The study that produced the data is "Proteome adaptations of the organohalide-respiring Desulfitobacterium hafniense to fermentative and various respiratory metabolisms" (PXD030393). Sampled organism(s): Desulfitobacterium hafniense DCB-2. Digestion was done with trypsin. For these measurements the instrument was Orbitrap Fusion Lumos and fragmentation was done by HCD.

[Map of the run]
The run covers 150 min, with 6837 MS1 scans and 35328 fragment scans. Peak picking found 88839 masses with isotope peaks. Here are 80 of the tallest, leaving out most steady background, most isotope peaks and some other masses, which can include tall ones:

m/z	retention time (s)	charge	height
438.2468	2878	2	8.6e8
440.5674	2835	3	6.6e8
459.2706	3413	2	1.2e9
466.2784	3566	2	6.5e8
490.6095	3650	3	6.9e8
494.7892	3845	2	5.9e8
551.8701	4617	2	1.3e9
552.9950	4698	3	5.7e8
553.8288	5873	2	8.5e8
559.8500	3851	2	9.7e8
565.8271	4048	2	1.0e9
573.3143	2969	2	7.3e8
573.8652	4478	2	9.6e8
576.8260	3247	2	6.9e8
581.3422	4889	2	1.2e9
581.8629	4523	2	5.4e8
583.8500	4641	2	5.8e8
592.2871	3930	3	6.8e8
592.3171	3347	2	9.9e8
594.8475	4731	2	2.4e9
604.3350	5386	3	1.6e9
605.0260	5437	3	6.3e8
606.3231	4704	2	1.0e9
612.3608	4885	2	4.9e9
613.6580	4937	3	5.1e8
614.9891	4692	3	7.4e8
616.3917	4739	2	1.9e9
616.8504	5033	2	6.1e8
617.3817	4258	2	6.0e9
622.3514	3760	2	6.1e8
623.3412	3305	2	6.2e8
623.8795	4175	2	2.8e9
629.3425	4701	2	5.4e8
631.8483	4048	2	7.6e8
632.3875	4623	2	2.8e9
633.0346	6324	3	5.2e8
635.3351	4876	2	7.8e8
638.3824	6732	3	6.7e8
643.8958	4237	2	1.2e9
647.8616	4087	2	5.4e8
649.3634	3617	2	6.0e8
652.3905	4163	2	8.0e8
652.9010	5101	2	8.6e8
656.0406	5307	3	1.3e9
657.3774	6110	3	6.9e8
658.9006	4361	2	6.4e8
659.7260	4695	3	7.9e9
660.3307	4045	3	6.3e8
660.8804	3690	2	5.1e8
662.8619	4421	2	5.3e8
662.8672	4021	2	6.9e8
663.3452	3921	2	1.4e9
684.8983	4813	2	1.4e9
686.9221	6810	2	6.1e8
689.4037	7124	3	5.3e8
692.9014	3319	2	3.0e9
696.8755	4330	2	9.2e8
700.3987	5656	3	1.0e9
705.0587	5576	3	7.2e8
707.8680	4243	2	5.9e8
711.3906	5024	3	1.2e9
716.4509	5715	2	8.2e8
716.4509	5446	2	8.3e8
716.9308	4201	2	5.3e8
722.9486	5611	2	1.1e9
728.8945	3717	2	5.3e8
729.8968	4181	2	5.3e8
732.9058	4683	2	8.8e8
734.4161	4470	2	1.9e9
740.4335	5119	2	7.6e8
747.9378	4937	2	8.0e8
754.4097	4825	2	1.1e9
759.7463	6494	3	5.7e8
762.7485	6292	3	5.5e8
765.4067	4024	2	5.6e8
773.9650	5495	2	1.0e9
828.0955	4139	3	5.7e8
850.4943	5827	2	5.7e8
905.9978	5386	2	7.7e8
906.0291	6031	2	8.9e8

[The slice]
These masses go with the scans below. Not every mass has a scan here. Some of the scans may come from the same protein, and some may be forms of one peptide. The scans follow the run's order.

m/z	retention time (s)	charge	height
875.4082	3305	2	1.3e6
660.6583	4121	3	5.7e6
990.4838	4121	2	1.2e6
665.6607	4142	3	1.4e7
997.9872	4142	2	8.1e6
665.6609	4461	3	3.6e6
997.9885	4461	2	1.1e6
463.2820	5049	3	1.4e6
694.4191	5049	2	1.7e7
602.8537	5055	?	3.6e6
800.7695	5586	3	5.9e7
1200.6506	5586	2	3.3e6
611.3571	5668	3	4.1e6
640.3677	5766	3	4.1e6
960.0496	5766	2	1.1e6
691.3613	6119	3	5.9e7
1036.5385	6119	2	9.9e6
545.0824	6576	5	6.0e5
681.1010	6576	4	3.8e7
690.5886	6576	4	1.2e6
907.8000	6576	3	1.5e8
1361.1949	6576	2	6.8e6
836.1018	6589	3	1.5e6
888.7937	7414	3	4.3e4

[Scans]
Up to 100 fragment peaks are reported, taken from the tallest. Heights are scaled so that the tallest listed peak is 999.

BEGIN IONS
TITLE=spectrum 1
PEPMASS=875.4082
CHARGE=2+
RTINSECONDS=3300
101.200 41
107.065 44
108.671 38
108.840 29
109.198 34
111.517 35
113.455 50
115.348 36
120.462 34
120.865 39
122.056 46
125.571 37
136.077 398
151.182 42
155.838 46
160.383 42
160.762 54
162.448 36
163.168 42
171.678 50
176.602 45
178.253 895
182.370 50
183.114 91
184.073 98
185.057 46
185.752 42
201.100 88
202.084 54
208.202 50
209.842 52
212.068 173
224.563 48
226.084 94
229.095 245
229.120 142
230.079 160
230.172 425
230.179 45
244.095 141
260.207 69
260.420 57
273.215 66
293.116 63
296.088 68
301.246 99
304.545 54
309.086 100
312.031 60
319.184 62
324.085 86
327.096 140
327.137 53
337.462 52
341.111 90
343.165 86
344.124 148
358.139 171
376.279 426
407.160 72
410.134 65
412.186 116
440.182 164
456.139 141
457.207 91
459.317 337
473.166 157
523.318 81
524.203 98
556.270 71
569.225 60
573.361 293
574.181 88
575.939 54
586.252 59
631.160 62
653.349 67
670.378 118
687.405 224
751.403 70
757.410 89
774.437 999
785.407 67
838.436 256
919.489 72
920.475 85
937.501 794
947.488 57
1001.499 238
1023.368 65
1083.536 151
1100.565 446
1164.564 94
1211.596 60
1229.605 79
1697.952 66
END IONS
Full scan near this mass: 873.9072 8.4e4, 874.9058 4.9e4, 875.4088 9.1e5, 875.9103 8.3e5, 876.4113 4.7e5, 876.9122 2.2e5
What it could be:
1. IDNNEYYSNNM(ox)K(tmt)	0.99
Source protein: Uncharacterized protein (Dhaf_3720, B8FRH6)
Peak identities:
136.077,imm(Y)
229.120,b2
230.172,tag ion
343.165,b3
376.279,y1
440.182,b4-NH3
457.207,b4
459.317,y2-CH4SO
523.318,y2
569.225,b5-NH3
573.361,y3-CH4SO
586.252,b5
687.405,y4-CH4SO
751.403,y4
774.437,y5-CH4SO
838.436,y5
937.501,y6-CH4SO
1001.499,y6
1100.565,y7-CH4SO
1164.564,y7
1229.605,y8-CH4SO

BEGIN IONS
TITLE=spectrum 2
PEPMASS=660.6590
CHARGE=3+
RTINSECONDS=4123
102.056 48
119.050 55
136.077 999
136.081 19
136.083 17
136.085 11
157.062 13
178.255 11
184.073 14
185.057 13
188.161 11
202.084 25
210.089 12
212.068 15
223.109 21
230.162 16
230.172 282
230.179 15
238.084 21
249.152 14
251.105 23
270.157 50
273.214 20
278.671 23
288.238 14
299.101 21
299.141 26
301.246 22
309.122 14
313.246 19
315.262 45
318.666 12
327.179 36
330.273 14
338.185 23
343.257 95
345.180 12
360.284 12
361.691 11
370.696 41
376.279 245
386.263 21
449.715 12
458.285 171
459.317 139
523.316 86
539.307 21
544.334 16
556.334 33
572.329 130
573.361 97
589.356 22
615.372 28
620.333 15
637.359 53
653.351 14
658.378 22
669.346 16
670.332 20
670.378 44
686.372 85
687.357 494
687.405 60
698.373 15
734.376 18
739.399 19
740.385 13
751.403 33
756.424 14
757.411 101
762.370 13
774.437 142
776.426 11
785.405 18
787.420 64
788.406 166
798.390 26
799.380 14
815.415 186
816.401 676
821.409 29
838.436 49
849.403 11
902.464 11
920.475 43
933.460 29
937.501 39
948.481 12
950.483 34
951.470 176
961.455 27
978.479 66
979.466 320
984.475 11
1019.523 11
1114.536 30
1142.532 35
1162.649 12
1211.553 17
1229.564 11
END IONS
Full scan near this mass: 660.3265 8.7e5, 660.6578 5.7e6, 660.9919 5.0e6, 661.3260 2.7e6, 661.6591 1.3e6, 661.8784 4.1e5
Compared with scan 1, the neutral mass is about 230.15 Da heavier. Shared peaks include that scan's y1, y2, y4 and y5. Moved by the same mass: that scan's b4 to 687.357, b5 to 816.401.
What it could be:
1. (tmt)-IDNN(deam)EYYSNNM(ox)K(tmt)	0.98
Source protein: Uncharacterized protein (Dhaf_3720, B8FRH6)
Peak identities:
102.056,imm(E)
136.077,imm(Y)
184.073,int(SN-H2O)
202.084,int(SN)
223.109,int(YS-CO)
230.172,tag ion
251.105,int(YS)
315.262,a1
343.257,b1
376.279,y1
458.285,b2
459.317,y2-CH4SO
523.316,y2
544.334,a3
572.329,b3
573.361,y3-CH4SO
620.333,y3-NH3
637.359,y3
669.346,b4-H2O
670.332,b4-NH3
687.357,b4
687.405,y4-CH4SO
734.376,y4-NH3
751.403,y4
774.437,y5-CH4SO
788.406,a5
798.390,b5-H2O
799.380,b5-NH3
816.401,b5
821.409,y5-NH3
838.436,y5
937.501,y6-CH4SO
951.470,a6
961.455,b6-H2O
979.466,b6
984.475,y6-NH3
1114.536,a7
1142.532,b7
1211.553,b8-H2O
1229.564,b8

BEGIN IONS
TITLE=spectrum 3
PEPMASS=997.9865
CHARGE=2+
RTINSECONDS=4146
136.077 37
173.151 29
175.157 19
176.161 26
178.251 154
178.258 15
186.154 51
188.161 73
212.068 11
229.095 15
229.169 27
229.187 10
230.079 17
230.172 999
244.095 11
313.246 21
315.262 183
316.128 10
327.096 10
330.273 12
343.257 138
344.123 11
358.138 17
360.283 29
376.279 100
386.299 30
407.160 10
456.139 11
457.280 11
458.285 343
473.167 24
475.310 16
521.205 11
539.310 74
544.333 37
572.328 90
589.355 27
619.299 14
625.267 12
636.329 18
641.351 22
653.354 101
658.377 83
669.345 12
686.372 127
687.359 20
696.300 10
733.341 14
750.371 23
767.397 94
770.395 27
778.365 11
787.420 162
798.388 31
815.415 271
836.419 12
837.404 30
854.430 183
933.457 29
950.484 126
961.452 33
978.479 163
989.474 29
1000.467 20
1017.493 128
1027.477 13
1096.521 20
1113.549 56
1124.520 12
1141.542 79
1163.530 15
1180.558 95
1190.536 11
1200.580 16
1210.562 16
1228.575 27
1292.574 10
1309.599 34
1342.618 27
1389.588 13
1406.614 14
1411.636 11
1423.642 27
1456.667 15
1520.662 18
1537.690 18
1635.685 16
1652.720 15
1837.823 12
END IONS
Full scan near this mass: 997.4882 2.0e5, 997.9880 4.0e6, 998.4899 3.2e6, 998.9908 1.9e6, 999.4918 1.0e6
Compared with scan 2, the neutral mass is about 15.00 Da heavier. Recurring here: scan 2's b1, b2, b3 and y1.
What it could be:
1. (tmt)-IDNNEYYSNNM(diox)K(tmt)	0.90
Source protein: Uncharacterized protein (Dhaf_3720, B8FRH6)
Peak identities:
136.077,imm(Y)
229.095,int(NN)
230.079,int(DN)
230.172,tag ion
244.095,int(NE)
315.262,a1
316.128,int(SNN)
343.257,b1
344.123,int(DNN)
358.138,int(NNE)
376.279,y1
407.160,int(NEY)
458.285,b2
473.167,int(DNNE)
521.205,int(NNEY)
539.310,y2
544.333,a3
572.328,b3
636.329,y3-NH3
653.354,y3
658.377,a4
669.345,b4-NH3
686.372,b4
750.371,y4-NH3
767.397,y4
787.420,a5
798.388,b5-NH3
815.415,b5
836.419,y5-H2O
837.404,y5-NH3
854.430,y5
950.484,a6
961.452,b6-NH3
978.479,b6
989.474,prec-NH3^2+
1000.467,y6-NH3
1017.493,y6
1113.549,a7
1124.520,b7-NH3
1141.542,b7
1163.530,y7-NH3
1180.558,y7
1200.580,a8
1210.562,b8-H2O
1228.575,b8
1292.574,y8-NH3
1309.599,y8
1342.618,b9
1406.614,y9-NH3
1423.642,y9
1456.667,b10
1520.662,y10-NH3
1537.690,y10
1635.685,y11-NH3
1652.720,y11

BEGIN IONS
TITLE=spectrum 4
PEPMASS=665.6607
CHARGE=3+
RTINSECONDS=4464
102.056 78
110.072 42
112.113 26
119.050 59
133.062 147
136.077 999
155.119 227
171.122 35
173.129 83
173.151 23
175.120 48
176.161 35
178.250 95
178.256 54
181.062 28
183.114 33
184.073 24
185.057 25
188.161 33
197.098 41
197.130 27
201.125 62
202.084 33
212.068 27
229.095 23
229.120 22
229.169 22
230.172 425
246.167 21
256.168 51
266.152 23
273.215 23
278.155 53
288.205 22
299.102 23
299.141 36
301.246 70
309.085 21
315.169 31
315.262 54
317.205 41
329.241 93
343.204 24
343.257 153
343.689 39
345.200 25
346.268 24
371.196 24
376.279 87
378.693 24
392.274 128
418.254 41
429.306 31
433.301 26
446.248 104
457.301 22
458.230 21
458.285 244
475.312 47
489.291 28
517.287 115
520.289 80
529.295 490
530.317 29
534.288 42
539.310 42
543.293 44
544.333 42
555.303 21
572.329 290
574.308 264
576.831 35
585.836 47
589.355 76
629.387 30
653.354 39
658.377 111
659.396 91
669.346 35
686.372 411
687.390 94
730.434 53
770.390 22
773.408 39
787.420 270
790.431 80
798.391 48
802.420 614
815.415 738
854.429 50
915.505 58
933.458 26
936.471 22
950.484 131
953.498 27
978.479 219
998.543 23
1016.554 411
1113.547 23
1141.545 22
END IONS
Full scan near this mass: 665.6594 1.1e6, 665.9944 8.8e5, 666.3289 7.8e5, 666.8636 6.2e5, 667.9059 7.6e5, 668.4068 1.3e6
The same neutral mass as scan 3, in a different charge state, but 5 min later. Recurring here: that scan's b4, b5, b6, b7, y1, y2, y3 and y5.
What it could be:
1. (tmt)-IDNNEYYSNNM(diox)K(tmt)	0.90
Source protein: Uncharacterized protein (Dhaf_3720, B8FRH6)
Peak identities:
102.056,imm(E)
136.077,imm(Y)
230.172,tag ion
315.262,a1
343.257,b1
376.279,y1
458.285,b2
539.310,y2
544.333,a3
555.303,b3-NH3
572.329,b3
653.354,y3
658.377,a4
669.346,b4-NH3
686.372,b4
787.420,a5
798.391,b5-NH3
815.415,b5
854.429,y5
950.484,a6
978.479,b6
1113.547,a7
1141.545,b7

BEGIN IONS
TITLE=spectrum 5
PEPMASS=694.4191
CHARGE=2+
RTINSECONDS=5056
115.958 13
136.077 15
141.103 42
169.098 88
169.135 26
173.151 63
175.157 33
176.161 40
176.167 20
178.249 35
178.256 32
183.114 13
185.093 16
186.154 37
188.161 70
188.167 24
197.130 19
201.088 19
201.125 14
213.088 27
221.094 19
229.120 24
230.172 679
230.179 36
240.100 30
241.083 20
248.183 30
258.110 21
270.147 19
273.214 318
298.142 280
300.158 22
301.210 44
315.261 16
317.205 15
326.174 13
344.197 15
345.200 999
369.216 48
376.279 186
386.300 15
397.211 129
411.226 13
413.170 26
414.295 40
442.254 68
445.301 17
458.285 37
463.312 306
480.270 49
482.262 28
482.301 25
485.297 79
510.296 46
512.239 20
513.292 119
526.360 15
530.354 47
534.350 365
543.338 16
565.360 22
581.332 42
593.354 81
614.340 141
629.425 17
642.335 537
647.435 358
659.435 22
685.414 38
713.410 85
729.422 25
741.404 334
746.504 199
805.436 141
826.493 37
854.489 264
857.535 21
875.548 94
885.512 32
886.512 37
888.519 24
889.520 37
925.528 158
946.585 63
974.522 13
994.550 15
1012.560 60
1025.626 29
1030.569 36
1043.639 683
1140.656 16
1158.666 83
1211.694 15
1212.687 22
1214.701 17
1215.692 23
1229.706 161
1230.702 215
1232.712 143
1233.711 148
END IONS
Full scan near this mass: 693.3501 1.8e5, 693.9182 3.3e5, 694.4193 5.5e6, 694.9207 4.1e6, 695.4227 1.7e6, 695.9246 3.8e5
What it could be:
1. (tmt)-DPAQ(deam)VLASK(tmt)	0.99
Source protein: Uncharacterized protein (Dhaf_3720, B8FRH6)
Peak identities:
141.103,int(PA-CO)
169.098,int(PA)
201.088,int(AQ(deam))
201.125,int(Q(deam)V-CO)
229.120,int(Q(deam)V)
230.172,tag ion
298.142,int(PAQ(deam))
300.158,int(AQ(deam)V)
317.205,a1
345.200,b1
376.279,y1
397.211,int(PAQ(deam)V)
442.254,b2
445.301,y2-H2O
463.312,y2
485.297,a3
510.296,int(PAQ(deam)VL)
513.292,b3
534.350,y3
581.332,int(PAQ(deam)VLA)
614.340,a4
629.425,y4-H2O
642.335,b4
647.435,y4
685.414,prec-H2O^2+
713.410,a5
741.404,b5
746.504,y5
826.493,a6
854.489,b6
857.535,y6-H2O
875.548,y6
925.528,b7
946.585,y7
994.550,b8-H2O
1012.560,b8
1025.626,y8-H2O
1043.639,y8

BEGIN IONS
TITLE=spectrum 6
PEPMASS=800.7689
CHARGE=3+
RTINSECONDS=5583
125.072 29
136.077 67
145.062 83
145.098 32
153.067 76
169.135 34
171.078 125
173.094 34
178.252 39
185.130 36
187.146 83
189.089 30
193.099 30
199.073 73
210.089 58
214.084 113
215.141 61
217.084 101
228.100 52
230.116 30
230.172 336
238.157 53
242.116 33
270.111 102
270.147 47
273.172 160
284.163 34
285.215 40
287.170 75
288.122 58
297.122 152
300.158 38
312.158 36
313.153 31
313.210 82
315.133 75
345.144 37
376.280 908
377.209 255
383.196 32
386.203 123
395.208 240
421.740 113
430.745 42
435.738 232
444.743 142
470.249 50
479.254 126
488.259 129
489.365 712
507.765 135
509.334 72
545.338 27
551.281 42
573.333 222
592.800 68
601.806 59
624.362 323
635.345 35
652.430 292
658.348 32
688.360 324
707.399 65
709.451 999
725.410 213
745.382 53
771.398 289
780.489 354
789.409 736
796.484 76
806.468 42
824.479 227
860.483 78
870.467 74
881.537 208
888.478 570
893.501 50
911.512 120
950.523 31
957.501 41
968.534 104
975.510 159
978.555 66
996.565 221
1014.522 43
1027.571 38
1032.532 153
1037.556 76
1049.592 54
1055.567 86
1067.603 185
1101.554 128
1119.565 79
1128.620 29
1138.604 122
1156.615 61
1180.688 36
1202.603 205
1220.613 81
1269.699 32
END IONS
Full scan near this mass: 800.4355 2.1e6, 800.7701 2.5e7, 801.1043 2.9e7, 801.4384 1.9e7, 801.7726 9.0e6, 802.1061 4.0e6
What it could be:
1. (tmt)-M(ox)PVDTVSGSTLADTAGYIK(tmt)	0.99
Source protein: Uncharacterized protein (Dhaf_3720, B8FRH6)
Peak identities:
136.077,imm(Y)
145.062,int(SG)
145.098,int(TA-CO)
171.078,int(ST-H2O)
173.094,int(TA)
185.130,int(LA)
187.146,int(TL-CO)
189.089,int(ST)
199.073,int(DT-H2O)
215.141,int(TL)
217.084,int(DT)
230.116,int(TAG)
230.172,tag ion
270.111,int(ADT-H2O)
288.122,int(ADT)
300.158,int(LAD)
312.158,int(PVD)
345.144,int(DTAG)
376.280,y1
377.209,b1
489.365,y2
509.334,b3-CH4SO
545.338,a3
573.333,b3
624.362,b4-CH4SO
652.430,y3
688.360,b4
709.451,y4
725.410,b5-CH4SO
771.398,b5-H2O
780.489,y5
789.409,b5
824.479,b6-CH4SO
860.483,a6
870.467,b6-H2O
881.537,y6
888.478,b6
911.512,b7-CH4SO
957.501,b7-H2O
968.534,b8-CH4SO
975.510,b7
978.555,y7-H2O
996.565,y7
1014.522,b8-H2O
1032.532,b8
1049.592,y8-H2O
1055.567,b9-CH4SO
1067.603,y8
1101.554,b9-H2O
1119.565,b9
1156.615,b10-CH4SO
1180.688,y9
1202.603,b10-H2O
1220.613,b10
1269.699,b11-CH4SO

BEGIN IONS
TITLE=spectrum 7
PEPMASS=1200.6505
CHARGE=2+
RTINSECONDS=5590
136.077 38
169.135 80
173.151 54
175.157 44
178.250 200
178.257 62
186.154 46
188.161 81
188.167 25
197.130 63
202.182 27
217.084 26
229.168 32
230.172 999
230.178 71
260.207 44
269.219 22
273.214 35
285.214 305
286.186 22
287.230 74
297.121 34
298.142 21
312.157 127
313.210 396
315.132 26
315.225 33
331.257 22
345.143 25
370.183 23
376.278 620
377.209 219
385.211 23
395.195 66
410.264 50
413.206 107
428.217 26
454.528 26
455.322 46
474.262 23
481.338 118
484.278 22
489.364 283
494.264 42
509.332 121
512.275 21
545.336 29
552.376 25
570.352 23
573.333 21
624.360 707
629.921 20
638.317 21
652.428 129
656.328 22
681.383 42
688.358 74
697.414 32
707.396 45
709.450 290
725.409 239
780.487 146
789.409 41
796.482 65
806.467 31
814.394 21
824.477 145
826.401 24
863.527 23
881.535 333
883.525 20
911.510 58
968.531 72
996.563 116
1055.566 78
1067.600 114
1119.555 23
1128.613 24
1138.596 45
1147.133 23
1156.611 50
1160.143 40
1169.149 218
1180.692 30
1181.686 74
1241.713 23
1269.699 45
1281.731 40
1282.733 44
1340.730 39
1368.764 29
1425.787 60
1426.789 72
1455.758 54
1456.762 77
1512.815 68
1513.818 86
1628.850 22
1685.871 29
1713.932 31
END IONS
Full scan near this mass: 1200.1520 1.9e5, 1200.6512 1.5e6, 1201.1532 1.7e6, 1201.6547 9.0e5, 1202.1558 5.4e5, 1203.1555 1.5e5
The same neutral mass as scan 6, at another charge and at about the same time. Recurring here: that scan's y2, y3, y4, y5, y6, y7, y8 and y9.
What it could be:
1. (tmt)-M(ox)PVDTVSGSTLADTAGYIK(tmt)	0.99
Source protein: Uncharacterized protein (Dhaf_3720, B8FRH6)
Peak identities:
136.077,imm(Y)
230.172,tag ion
312.157,int(PVD)
345.143,int(DTAG)
376.278,y1
377.209,b1
410.264,b2-CH4SO
413.206,int(PVDT)
474.262,b2
489.364,y2
509.332,b3-CH4SO
512.275,int(PVDTV)
545.336,a3
573.333,b3
624.360,b4-CH4SO
652.428,y3
688.358,b4
709.450,y4
725.409,b5-CH4SO
780.487,y5
789.409,b5
824.477,b6-CH4SO
863.527,y6-H2O
881.535,y6
911.510,b7-CH4SO
968.531,b8-CH4SO
996.563,y7
1055.566,b9-CH4SO
1067.600,y8
1119.555,b9
1156.611,b10-CH4SO
1180.692,y9
1269.699,b11-CH4SO
1281.731,y10
1282.733,y10 13C
1340.730,b12-CH4SO
1368.764,y11
1425.787,y12
1426.789,y12 13C
1455.758,b13-CH4SO
1456.762,b13-CH4SO 13C
1512.815,y13
1513.818,y13 13C

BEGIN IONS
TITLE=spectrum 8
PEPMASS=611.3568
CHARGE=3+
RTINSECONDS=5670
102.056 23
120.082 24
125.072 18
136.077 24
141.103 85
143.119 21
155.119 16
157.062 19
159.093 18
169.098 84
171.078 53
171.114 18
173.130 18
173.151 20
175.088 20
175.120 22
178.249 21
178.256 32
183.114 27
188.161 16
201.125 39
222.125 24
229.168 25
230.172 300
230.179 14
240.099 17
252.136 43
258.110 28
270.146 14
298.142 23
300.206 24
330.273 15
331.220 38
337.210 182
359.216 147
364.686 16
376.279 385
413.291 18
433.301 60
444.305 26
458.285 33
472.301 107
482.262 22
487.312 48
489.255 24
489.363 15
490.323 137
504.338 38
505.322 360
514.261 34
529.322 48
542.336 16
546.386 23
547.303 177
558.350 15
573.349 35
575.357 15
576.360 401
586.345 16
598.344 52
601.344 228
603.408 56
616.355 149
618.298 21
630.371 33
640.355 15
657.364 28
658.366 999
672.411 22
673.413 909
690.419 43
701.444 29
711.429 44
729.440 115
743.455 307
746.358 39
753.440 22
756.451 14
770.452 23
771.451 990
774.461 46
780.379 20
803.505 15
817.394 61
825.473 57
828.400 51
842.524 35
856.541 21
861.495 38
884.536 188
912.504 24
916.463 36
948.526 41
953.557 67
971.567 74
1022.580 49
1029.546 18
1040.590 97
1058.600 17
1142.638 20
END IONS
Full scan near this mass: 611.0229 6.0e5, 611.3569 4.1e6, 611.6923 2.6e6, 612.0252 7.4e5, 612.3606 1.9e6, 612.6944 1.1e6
What it could be:
1. (tmt)-ELEGILSSTPAEK(tmt)	0.99
Source protein: Uncharacterized protein (Dhaf_3720, B8FRH6)
Peak identities:
102.056,imm(E)
141.103,int(PA-CO)
143.119,int(GI-CO)
169.098,int(PA)
171.114,int(GI)
173.130,int(LS-CO)
183.114,int(LS-H2O)
201.125,int(LS)
230.172,tag ion
252.136,int(TPA-H2O)
270.146,int(TPA)
298.142,int(PAE)
331.220,a1
337.210,y4^2+
359.216,b1
376.279,y1
444.305,a2
472.301,b2
487.312,y2-H2O
505.322,y2
558.350,y3-H2O
573.349,a3
576.360,y3
601.344,b3
630.371,a4
640.355,b4-H2O
658.366,b4
673.413,y4
743.455,a5
753.440,b5-H2O
756.451,y5-H2O
771.451,b5
774.461,y5
856.541,a6
861.495,y6
884.536,b6
948.526,y7
953.557,b7-H2O
971.567,b7
1040.590,b8-H2O
1058.600,b8

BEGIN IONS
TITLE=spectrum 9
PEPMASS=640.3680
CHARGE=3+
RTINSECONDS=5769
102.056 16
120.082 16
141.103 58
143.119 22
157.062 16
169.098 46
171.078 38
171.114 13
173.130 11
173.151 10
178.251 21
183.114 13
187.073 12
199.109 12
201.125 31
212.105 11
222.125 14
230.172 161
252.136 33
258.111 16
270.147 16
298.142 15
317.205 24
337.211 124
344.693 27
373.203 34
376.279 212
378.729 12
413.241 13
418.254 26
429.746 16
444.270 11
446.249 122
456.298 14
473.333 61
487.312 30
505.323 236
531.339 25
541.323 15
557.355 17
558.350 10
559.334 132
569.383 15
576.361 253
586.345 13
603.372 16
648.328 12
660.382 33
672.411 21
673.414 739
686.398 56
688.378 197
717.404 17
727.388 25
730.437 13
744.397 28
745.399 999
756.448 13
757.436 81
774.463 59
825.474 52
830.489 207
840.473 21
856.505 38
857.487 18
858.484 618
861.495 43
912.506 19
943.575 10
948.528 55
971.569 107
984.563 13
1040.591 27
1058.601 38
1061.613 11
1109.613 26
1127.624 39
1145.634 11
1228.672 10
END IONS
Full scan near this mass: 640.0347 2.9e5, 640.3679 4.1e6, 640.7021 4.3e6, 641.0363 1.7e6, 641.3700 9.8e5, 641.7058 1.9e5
Relative to scan 8, the neutral mass is about 87.03 Da heavier. The peaks in common include scan 8's y1, y2, y3, y4, y4^2+, y5, y6 and y7. Shifted by that mass: scan 8's b1 to 446.249 (b2 here), b2 to 559.334 (b3 here), b3 to 688.378 (b4 here), b4 to 745.399 (b5 here), b5 to 858.484 (b6 here).
What it could be:
1. (tmt)-SELEGILSSTPAEK(tmt)	0.99
Source protein: Uncharacterized protein (Dhaf_3720, B8FRH6)
Peak identities:
102.056,imm(E)
141.103,int(PA-CO)
143.119,int(GI-CO)
169.098,int(PA)
171.114,int(GI)
173.130,int(LS-CO)
183.114,int(LS-H2O)
187.073,int(EG)
199.109,int(TP)
201.125,int(LS)
230.172,tag ion
252.136,int(TPA-H2O)
270.147,int(TPA)
298.142,int(PAE)
317.205,b1
337.211,y4^2+
376.279,y1
378.729,y5-H2O^2+
413.241,int(LEGI)
418.254,a2
446.249,b2
487.312,y2-H2O
505.323,y2
531.339,a3
541.323,b3-H2O
558.350,y3-H2O
559.334,b3
576.361,y3
660.382,a4
673.414,y4
688.378,b4
717.404,a5
727.388,b5-H2O
745.399,b5
756.448,y5-H2O
757.436,y5-NH3
774.463,y5
830.489,a6
840.473,b6-H2O
858.484,b6
861.495,y6
943.575,a7
948.528,y7
971.569,b7
1040.591,b8-H2O
1058.601,b8
1061.613,y8
1127.624,b9-H2O
1145.634,b9
1228.672,b10-H2O

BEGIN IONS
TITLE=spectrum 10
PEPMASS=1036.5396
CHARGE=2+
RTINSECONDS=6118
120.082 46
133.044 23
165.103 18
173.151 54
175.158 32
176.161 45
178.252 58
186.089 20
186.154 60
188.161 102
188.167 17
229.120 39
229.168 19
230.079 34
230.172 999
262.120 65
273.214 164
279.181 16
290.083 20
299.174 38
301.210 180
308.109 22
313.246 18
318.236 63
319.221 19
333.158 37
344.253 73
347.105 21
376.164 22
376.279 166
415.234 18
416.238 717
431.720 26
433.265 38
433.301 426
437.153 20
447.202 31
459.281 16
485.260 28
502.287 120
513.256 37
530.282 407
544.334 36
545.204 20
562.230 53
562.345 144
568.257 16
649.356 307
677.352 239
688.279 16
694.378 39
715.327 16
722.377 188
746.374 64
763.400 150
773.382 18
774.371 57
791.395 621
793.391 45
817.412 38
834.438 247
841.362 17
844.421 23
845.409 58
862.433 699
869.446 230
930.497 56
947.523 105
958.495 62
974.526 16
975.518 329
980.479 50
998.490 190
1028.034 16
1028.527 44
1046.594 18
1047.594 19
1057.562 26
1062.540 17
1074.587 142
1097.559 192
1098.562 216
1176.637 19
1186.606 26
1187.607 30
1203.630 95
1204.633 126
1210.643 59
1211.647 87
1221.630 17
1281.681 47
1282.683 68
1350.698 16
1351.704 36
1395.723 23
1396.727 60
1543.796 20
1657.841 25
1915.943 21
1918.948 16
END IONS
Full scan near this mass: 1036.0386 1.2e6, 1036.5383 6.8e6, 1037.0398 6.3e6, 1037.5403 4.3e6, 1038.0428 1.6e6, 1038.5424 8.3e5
What it could be:
1. (tmt)-ADNFNAIVEFC(cam)EGK(tmt)	0.99
Source protein: Uncharacterized protein (Dhaf_3720, B8FRH6)
Peak identities:
120.082,imm(F)
133.044,imm(C(cam))
186.089,int(NA)
229.120,int(VE)
230.079,int(DN)
230.172,tag ion
262.120,int(NF)
273.214,a1
290.083,int(C(cam)E)
299.174,int(NAI)
301.210,b1
308.109,int(FC(cam))
333.158,int(FNA)
347.105,int(C(cam)EG)
376.164,int(NFN)
376.279,y1
416.238,b2
433.301,y2
437.153,int(EFC(cam))
447.202,int(NFNA)
502.287,a3
513.256,b3-NH3
530.282,b3
544.334,y3-H2O
562.345,y3
649.356,a4
677.352,b4
722.377,y4
763.400,a5
773.382,b5-H2O
774.371,b5-NH3
791.395,b5
834.438,a6
844.421,b6-H2O
845.409,b6-NH3
862.433,b6
869.446,y5
947.523,a7
958.495,b7-NH3
975.518,b7
980.479,y6-H2O
998.490,y6
1028.034,prec-NH3^2+
1046.594,a8
1047.594,a8 13C
1057.562,b8-NH3
1074.587,b8
1097.559,y7
1098.562,y7 13C
1186.606,b9-NH3
1187.607,b9-NH3 13C
1203.630,b9
1204.633,b9 13C
1210.643,y8
1211.647,y8 13C
1281.681,y9
1282.683,y9 13C
1350.698,b10
1395.723,y10

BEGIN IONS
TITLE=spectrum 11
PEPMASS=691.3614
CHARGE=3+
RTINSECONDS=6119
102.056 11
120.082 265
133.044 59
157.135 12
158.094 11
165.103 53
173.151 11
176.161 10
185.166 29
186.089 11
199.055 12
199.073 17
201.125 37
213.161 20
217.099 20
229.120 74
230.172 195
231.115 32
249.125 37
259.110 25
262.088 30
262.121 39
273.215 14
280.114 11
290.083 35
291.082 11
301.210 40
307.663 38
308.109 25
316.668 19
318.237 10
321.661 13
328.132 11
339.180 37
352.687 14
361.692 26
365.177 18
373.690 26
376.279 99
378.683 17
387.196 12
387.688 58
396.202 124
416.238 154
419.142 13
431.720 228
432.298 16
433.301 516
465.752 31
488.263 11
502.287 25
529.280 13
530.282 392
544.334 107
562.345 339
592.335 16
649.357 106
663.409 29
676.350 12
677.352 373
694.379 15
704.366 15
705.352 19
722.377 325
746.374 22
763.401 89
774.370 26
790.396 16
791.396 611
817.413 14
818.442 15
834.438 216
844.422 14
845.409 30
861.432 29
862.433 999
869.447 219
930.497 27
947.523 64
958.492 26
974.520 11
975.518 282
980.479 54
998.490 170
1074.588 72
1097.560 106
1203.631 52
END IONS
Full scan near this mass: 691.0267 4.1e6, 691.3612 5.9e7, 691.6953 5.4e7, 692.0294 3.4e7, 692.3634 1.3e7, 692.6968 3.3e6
Same neutral mass as scan 10, in a different charge state and at about the same time. Shared peaks include that scan's b9, y1, y2, y3, y4, y5, y6 and y7.
What it could be:
1. (tmt)-ADNFNAIVEFC(cam)EGK(tmt)	0.99
Source protein: Uncharacterized protein (Dhaf_3720, B8FRH6)
Peak identities:
102.056,imm(E)
120.082,imm(F)
133.044,imm(C(cam))
158.094,int(NA-CO)
185.166,int(IV-CO)
186.089,int(NA)
201.125,int(VE-CO)
213.161,int(IV)
229.120,int(VE)
230.172,tag ion
262.088,int(C(cam)E-CO)
262.121,int(NF)
273.215,a1
280.114,int(FC(cam)-CO)
290.083,int(C(cam)E)
301.210,b1
308.109,int(FC(cam))
352.687,y4-H2O^2+
361.692,y4^2+
376.279,y1
416.238,b2
433.301,y2
502.287,a3
530.282,b3
544.334,y3-H2O
562.345,y3
649.357,a4
677.352,b4
704.366,y4-H2O
705.352,y4-NH3
722.377,y4
763.401,a5
774.370,b5-NH3
791.396,b5
834.438,a6
844.422,b6-H2O
845.409,b6-NH3
862.433,b6
869.447,y5
947.523,a7
958.492,b7-NH3
975.518,b7
980.479,y6-H2O
998.490,y6
1074.588,b8
1097.560,y7
1203.631,b9

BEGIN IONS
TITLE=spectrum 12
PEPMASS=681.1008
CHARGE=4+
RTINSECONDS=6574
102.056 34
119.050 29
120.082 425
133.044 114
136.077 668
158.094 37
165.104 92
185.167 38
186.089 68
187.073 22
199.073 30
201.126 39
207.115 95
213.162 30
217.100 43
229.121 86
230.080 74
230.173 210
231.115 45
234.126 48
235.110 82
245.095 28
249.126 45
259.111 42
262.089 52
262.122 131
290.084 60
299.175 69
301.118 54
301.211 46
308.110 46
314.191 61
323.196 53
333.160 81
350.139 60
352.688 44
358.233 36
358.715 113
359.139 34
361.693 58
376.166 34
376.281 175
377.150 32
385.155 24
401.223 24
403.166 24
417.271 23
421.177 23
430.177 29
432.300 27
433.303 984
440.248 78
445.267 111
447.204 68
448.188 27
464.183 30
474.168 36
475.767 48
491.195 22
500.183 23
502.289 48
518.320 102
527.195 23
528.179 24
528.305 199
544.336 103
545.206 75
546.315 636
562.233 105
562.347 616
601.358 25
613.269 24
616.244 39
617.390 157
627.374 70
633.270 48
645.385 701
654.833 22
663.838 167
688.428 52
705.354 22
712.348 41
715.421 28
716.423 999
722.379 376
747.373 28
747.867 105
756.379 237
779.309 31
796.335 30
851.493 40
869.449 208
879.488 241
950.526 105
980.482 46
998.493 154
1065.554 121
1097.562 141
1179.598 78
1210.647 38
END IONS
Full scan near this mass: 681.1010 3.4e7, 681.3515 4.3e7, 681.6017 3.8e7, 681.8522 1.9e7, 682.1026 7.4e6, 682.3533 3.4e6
Compared with scan 10, this peptide measures about 649.31 Da heavier. The peaks in common include scan 10's y1, y2, y3, y4, y5, y6, y7 and y8. Shifted by that mass: that scan's b2 to 1065.554 (b9 here), b3 to 1179.598 (b10 here).
What it could be:
1. (tmt)-AGSTVAYADNFNAIVEFC(cam)EGK(tmt)	0.99
Source protein: Uncharacterized protein (Dhaf_3720, B8FRH6)
Peak identities:
102.056,imm(E)
120.082,imm(F)
133.044,imm(C(cam))
136.077,imm(Y)
158.094,int(NA-CO)
185.167,int(IV-CO)
186.089,int(NA)
187.073,int(AD)
201.126,int(TV)
207.115,int(AY-CO)
213.162,int(IV)
229.121,int(VE)
230.080,int(DN)
230.173,tag ion
234.126,int(NF-CO)
235.110,int(AY)
262.089,int(C(cam)E-CO)
262.122,int(NF)
290.084,int(C(cam)E)
299.175,int(NAI)
301.118,int(ADN)
301.211,b1
308.110,int(FC(cam))
333.160,int(FNA)
350.139,int(YAD)
352.688,y4-H2O^2+
358.233,b2
361.693,y4^2+
376.166,int(NFN)
376.281,y1
377.150,int(DNF)
417.271,a3
421.177,int(AYAD)
433.303,y2
445.267,b3
447.204,int(NFNA)
448.188,int(ADNF)
464.183,int(YADN)
491.195,int(DNFN)
518.320,a4
528.305,b4-H2O
544.336,y3-H2O
546.315,b4
562.347,y3
617.390,a5
627.374,b5-H2O
645.385,b5
688.428,a6
705.354,y4-NH3
716.423,b6
722.379,y4
851.493,a7
869.449,y5
879.488,b7
950.526,b8
980.482,y6-H2O
998.493,y6
1065.554,b9
1097.562,y7
1179.598,b10
1210.647,y8

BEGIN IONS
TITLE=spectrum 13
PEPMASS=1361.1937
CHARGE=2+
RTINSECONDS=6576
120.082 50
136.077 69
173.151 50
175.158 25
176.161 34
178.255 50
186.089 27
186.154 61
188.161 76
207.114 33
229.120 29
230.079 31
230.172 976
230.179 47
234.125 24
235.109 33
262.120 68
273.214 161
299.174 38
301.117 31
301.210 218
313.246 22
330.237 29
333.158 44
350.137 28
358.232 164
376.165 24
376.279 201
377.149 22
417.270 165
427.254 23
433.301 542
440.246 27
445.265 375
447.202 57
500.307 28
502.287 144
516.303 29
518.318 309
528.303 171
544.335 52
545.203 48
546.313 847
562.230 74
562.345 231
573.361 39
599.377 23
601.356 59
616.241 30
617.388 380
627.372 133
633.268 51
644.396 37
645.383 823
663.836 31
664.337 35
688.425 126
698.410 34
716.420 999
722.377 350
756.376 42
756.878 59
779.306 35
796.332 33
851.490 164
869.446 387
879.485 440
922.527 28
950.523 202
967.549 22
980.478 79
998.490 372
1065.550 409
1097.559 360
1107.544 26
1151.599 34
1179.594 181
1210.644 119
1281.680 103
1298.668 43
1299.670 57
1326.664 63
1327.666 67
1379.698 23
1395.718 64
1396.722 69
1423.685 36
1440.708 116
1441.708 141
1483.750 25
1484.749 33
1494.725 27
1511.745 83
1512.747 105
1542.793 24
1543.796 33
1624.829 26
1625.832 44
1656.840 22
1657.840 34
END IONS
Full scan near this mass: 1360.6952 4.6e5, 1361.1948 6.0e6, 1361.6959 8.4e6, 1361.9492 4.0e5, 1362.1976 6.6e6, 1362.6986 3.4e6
Same neutral mass as scan 12, in a different charge state and at about the same time. Recurring here: scan 12's y1, y2, y3, y4, y5, y6, y7 and y8.
What it could be:
1. (tmt)-AGSTVAYADNFNAIVEFC(cam)EGK(tmt)	0.99
Source protein: Uncharacterized protein (Dhaf_3720, B8FRH6)
Peak identities:
120.082,imm(F)
136.077,imm(Y)
186.089,int(NA)
207.114,int(AY-CO)
229.120,int(VE)
230.079,int(DN)
230.172,tag ion
234.125,int(NF-CO)
235.109,int(AY)
262.120,int(NF)
273.214,a1
299.174,int(NAI)
301.117,int(ADN)
301.210,b1
330.237,a2
333.158,int(FNA)
350.137,int(YAD)
358.232,b2
376.165,int(NFN)
376.279,y1
377.149,int(DNF)
417.270,a3
427.254,b3-H2O
433.301,y2
445.265,b3
447.202,int(NFNA)
518.318,a4
528.303,b4-H2O
544.335,y3-H2O
546.313,b4
562.345,y3
617.388,a5
627.372,b5-H2O
645.383,b5
688.425,a6
698.410,b6-H2O
716.420,b6
722.377,y4
851.490,a7
869.446,y5
879.485,b7
922.527,a8
950.523,b8
980.478,y6-H2O
998.490,y6
1065.550,b9
1097.559,y7
1151.599,a10
1179.594,b10
1210.644,y8
1281.680,y9
1298.668,a11
1299.670,a11 13C
1326.664,b11
1327.666,b11 13C
1395.718,y10
1396.722,y10 13C
1423.685,b12-NH3
1440.708,b12
1441.708,b12 13C
1483.750,a13
1484.749,a13 13C
1494.725,b13-NH3
1511.745,b13
1512.747,b13 13C
1542.793,y11
1543.796,y11 13C
1624.829,b14
1625.832,b14 13C
1656.840,y12
1657.840,y12 13C

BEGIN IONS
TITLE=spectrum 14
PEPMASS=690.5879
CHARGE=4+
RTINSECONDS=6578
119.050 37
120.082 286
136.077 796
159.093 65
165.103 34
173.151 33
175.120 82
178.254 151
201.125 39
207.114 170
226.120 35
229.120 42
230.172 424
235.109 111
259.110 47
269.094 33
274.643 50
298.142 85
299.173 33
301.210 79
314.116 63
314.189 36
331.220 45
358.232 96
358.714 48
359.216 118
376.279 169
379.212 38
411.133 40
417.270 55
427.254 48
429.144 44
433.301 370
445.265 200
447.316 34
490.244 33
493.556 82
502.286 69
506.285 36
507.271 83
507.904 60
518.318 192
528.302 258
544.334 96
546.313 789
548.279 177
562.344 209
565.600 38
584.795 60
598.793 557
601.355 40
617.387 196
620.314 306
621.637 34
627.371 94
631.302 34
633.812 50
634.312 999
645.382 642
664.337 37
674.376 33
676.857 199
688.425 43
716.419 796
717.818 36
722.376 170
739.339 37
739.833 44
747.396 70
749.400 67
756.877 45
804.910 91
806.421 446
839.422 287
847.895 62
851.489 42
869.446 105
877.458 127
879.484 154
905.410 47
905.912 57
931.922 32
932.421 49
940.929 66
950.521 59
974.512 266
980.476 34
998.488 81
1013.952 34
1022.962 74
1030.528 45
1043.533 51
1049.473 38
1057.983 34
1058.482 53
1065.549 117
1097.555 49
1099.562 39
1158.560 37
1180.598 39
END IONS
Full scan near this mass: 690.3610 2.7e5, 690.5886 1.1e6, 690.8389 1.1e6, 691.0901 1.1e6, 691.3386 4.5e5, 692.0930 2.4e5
What it could be: no reliable match

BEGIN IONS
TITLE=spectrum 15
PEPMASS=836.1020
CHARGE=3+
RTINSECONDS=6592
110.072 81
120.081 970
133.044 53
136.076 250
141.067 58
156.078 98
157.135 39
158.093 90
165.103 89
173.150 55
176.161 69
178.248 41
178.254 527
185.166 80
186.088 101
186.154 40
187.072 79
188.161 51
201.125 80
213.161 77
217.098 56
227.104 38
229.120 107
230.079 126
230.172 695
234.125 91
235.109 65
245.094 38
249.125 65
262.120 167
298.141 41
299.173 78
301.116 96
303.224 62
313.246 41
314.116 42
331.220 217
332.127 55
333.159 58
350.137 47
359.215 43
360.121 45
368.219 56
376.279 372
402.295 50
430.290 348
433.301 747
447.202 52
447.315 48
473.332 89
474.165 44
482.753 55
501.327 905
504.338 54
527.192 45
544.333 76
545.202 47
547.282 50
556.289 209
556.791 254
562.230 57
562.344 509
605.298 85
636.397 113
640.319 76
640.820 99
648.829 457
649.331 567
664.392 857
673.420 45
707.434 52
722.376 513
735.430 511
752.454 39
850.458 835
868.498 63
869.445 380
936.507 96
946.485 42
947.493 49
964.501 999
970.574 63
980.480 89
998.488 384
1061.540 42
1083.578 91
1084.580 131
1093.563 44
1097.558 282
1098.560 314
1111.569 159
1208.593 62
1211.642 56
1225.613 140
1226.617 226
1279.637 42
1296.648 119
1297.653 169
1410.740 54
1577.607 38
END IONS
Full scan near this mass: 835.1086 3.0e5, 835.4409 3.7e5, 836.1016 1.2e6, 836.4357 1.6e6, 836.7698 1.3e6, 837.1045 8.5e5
Against scan 13, the neutral mass is about 215.09 Da lighter. Recurring here: scan 13's y1, y2, y3, y4, y5, y6 and y7. Shifted by that mass: that scan's b4 to 331.220 (b1 here), b5 to 430.290 (b2 here), b6 to 501.327 (b3 here), b7 to 664.392 (b4 here), b8 to 735.430 (b5 here).
What it could be:
1. (tmt)-TVAYADNFNAIVEFC(cam)EGK(tmt)	0.99
Source protein: Uncharacterized protein (Dhaf_3720, B8FRH6)
Peak identities:
120.081,imm(F)
133.044,imm(C(cam))
136.076,imm(Y)
158.093,int(NA-CO)
185.166,int(IV-CO)
186.088,int(NA)
187.072,int(AD)
201.125,int(VE-CO)
213.161,int(IV)
229.120,int(VE)
230.079,int(DN)
230.172,tag ion
234.125,int(NF-CO)
235.109,int(AY)
262.120,int(NF)
299.173,int(NAI)
301.116,int(ADN)
303.224,a1
331.220,b1
333.159,int(FNA)
350.137,int(YAD)
376.279,y1
402.295,a2
430.290,b2
433.301,y2
447.202,int(NFNA)
473.332,a3
501.327,b3
544.333,y3-H2O
562.344,y3
636.397,a4
664.392,b4
707.434,a5
722.376,y4
735.430,b5
850.458,b6
869.445,y5
936.507,a7
946.485,b7-H2O
947.493,b7-H2O 13C
964.501,b7
980.480,y6-H2O
998.488,y6
1083.578,a8
1093.563,b8-H2O
1097.558,y7
1098.560,y7 13C
1111.569,b8
1208.593,b9-NH3
1225.613,b9
1296.648,b10
1297.653,b10 13C

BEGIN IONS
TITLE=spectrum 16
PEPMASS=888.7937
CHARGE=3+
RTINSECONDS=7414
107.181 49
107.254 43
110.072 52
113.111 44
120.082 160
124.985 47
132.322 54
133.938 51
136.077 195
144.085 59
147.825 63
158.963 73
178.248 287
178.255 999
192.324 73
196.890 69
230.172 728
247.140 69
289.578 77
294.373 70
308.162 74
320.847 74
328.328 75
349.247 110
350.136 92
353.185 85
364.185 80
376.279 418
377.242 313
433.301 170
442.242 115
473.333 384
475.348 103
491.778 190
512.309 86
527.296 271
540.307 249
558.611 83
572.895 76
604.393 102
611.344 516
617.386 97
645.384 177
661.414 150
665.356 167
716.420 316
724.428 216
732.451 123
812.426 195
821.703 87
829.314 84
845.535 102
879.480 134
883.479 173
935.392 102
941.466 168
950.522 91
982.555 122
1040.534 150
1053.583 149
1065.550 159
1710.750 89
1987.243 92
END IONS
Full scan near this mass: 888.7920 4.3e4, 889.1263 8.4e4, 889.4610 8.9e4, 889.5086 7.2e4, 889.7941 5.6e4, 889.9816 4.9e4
Against scan 13, this peptide measures about 57.01 Da lighter. Shared peaks include scan 13's b5, b6, b7, b8, b9, y1 and y2. Shifted by that mass: scan 13's y4 to 665.356, y5 to 812.426, y6 to 941.466, y7 to 1040.534.
What it could be:
1. (tmt)-AGSTVAYADNFNAIVEFCEGK(tmt)	0.99
Source protein: Uncharacterized protein (Dhaf_3720, B8FRH6)
Peak identities:
120.082,imm(F)
136.077,imm(Y)
230.172,tag ion
350.136,int(YAD)
376.279,y1
433.301,y2
617.386,a5
645.384,b5
665.356,y4
716.420,b6
812.426,y5
879.480,b7
941.466,y6
950.522,b8
1040.534,y7
1065.550,b9

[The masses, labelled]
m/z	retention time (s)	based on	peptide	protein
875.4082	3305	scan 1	IDNNEYYSNNM(ox)K(tmt)	Uncharacterized protein (B8FRH6)
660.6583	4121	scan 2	(tmt)-IDNN(deam)EYYSNNM(ox)K(tmt)	Uncharacterized protein (B8FRH6)
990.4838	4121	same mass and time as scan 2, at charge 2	(tmt)-IDNN(deam)EYYSNNM(ox)K(tmt)	Uncharacterized protein (B8FRH6)
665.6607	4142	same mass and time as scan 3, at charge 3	(tmt)-IDNNEYYSNNM(diox)K(tmt)	Uncharacterized protein (B8FRH6)
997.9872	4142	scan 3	(tmt)-IDNNEYYSNNM(diox)K(tmt)	Uncharacterized protein (B8FRH6)
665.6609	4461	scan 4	(tmt)-IDNNEYYSNNM(diox)K(tmt)	Uncharacterized protein (B8FRH6)
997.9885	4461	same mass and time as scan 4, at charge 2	(tmt)-IDNNEYYSNNM(diox)K(tmt)	Uncharacterized protein (B8FRH6)
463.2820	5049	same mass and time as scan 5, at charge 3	(tmt)-DPAQ(deam)VLASK(tmt)	Uncharacterized protein (B8FRH6)
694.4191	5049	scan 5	(tmt)-DPAQ(deam)VLASK(tmt)	Uncharacterized protein (B8FRH6)
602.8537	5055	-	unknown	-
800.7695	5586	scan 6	(tmt)-M(ox)PVDTVSGSTLADTAGYIK(tmt)	Uncharacterized protein (B8FRH6)
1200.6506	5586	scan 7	(tmt)-M(ox)PVDTVSGSTLADTAGYIK(tmt)	Uncharacterized protein (B8FRH6)
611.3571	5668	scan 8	(tmt)-ELEGILSSTPAEK(tmt)	Uncharacterized protein (B8FRH6)
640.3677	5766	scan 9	(tmt)-SELEGILSSTPAEK(tmt)	Uncharacterized protein (B8FRH6)
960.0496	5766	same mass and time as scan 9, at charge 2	(tmt)-SELEGILSSTPAEK(tmt)	Uncharacterized protein (B8FRH6)
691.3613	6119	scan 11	(tmt)-ADNFNAIVEFC(cam)EGK(tmt)	Uncharacterized protein (B8FRH6)
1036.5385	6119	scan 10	(tmt)-ADNFNAIVEFC(cam)EGK(tmt)	Uncharacterized protein (B8FRH6)
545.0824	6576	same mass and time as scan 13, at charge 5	(tmt)-AGSTVAYADNFNAIVEFC(cam)EGK(tmt)	Uncharacterized protein (B8FRH6)
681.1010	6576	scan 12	(tmt)-AGSTVAYADNFNAIVEFC(cam)EGK(tmt)	Uncharacterized protein (B8FRH6)
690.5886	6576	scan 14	unknown	-
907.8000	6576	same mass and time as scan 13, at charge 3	(tmt)-AGSTVAYADNFNAIVEFC(cam)EGK(tmt)	Uncharacterized protein (B8FRH6)
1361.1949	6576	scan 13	(tmt)-AGSTVAYADNFNAIVEFC(cam)EGK(tmt)	Uncharacterized protein (B8FRH6)
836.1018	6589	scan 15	(tmt)-TVAYADNFNAIVEFC(cam)EGK(tmt)	Uncharacterized protein (B8FRH6)
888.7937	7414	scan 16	(tmt)-AGSTVAYADNFNAIVEFCEGK(tmt)	Uncharacterized protein (B8FRH6)

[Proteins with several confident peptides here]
- Scans 1, 2, 3, 4, 5, 6, 7, 8, 9, 10, 11, 12, 13, 15 and 16: 8 peptides of Uncharacterized protein (Dhaf_3720, B8FRH6). These scans cover residues 95-115, 118-138 and 141-173 of its 183 residues.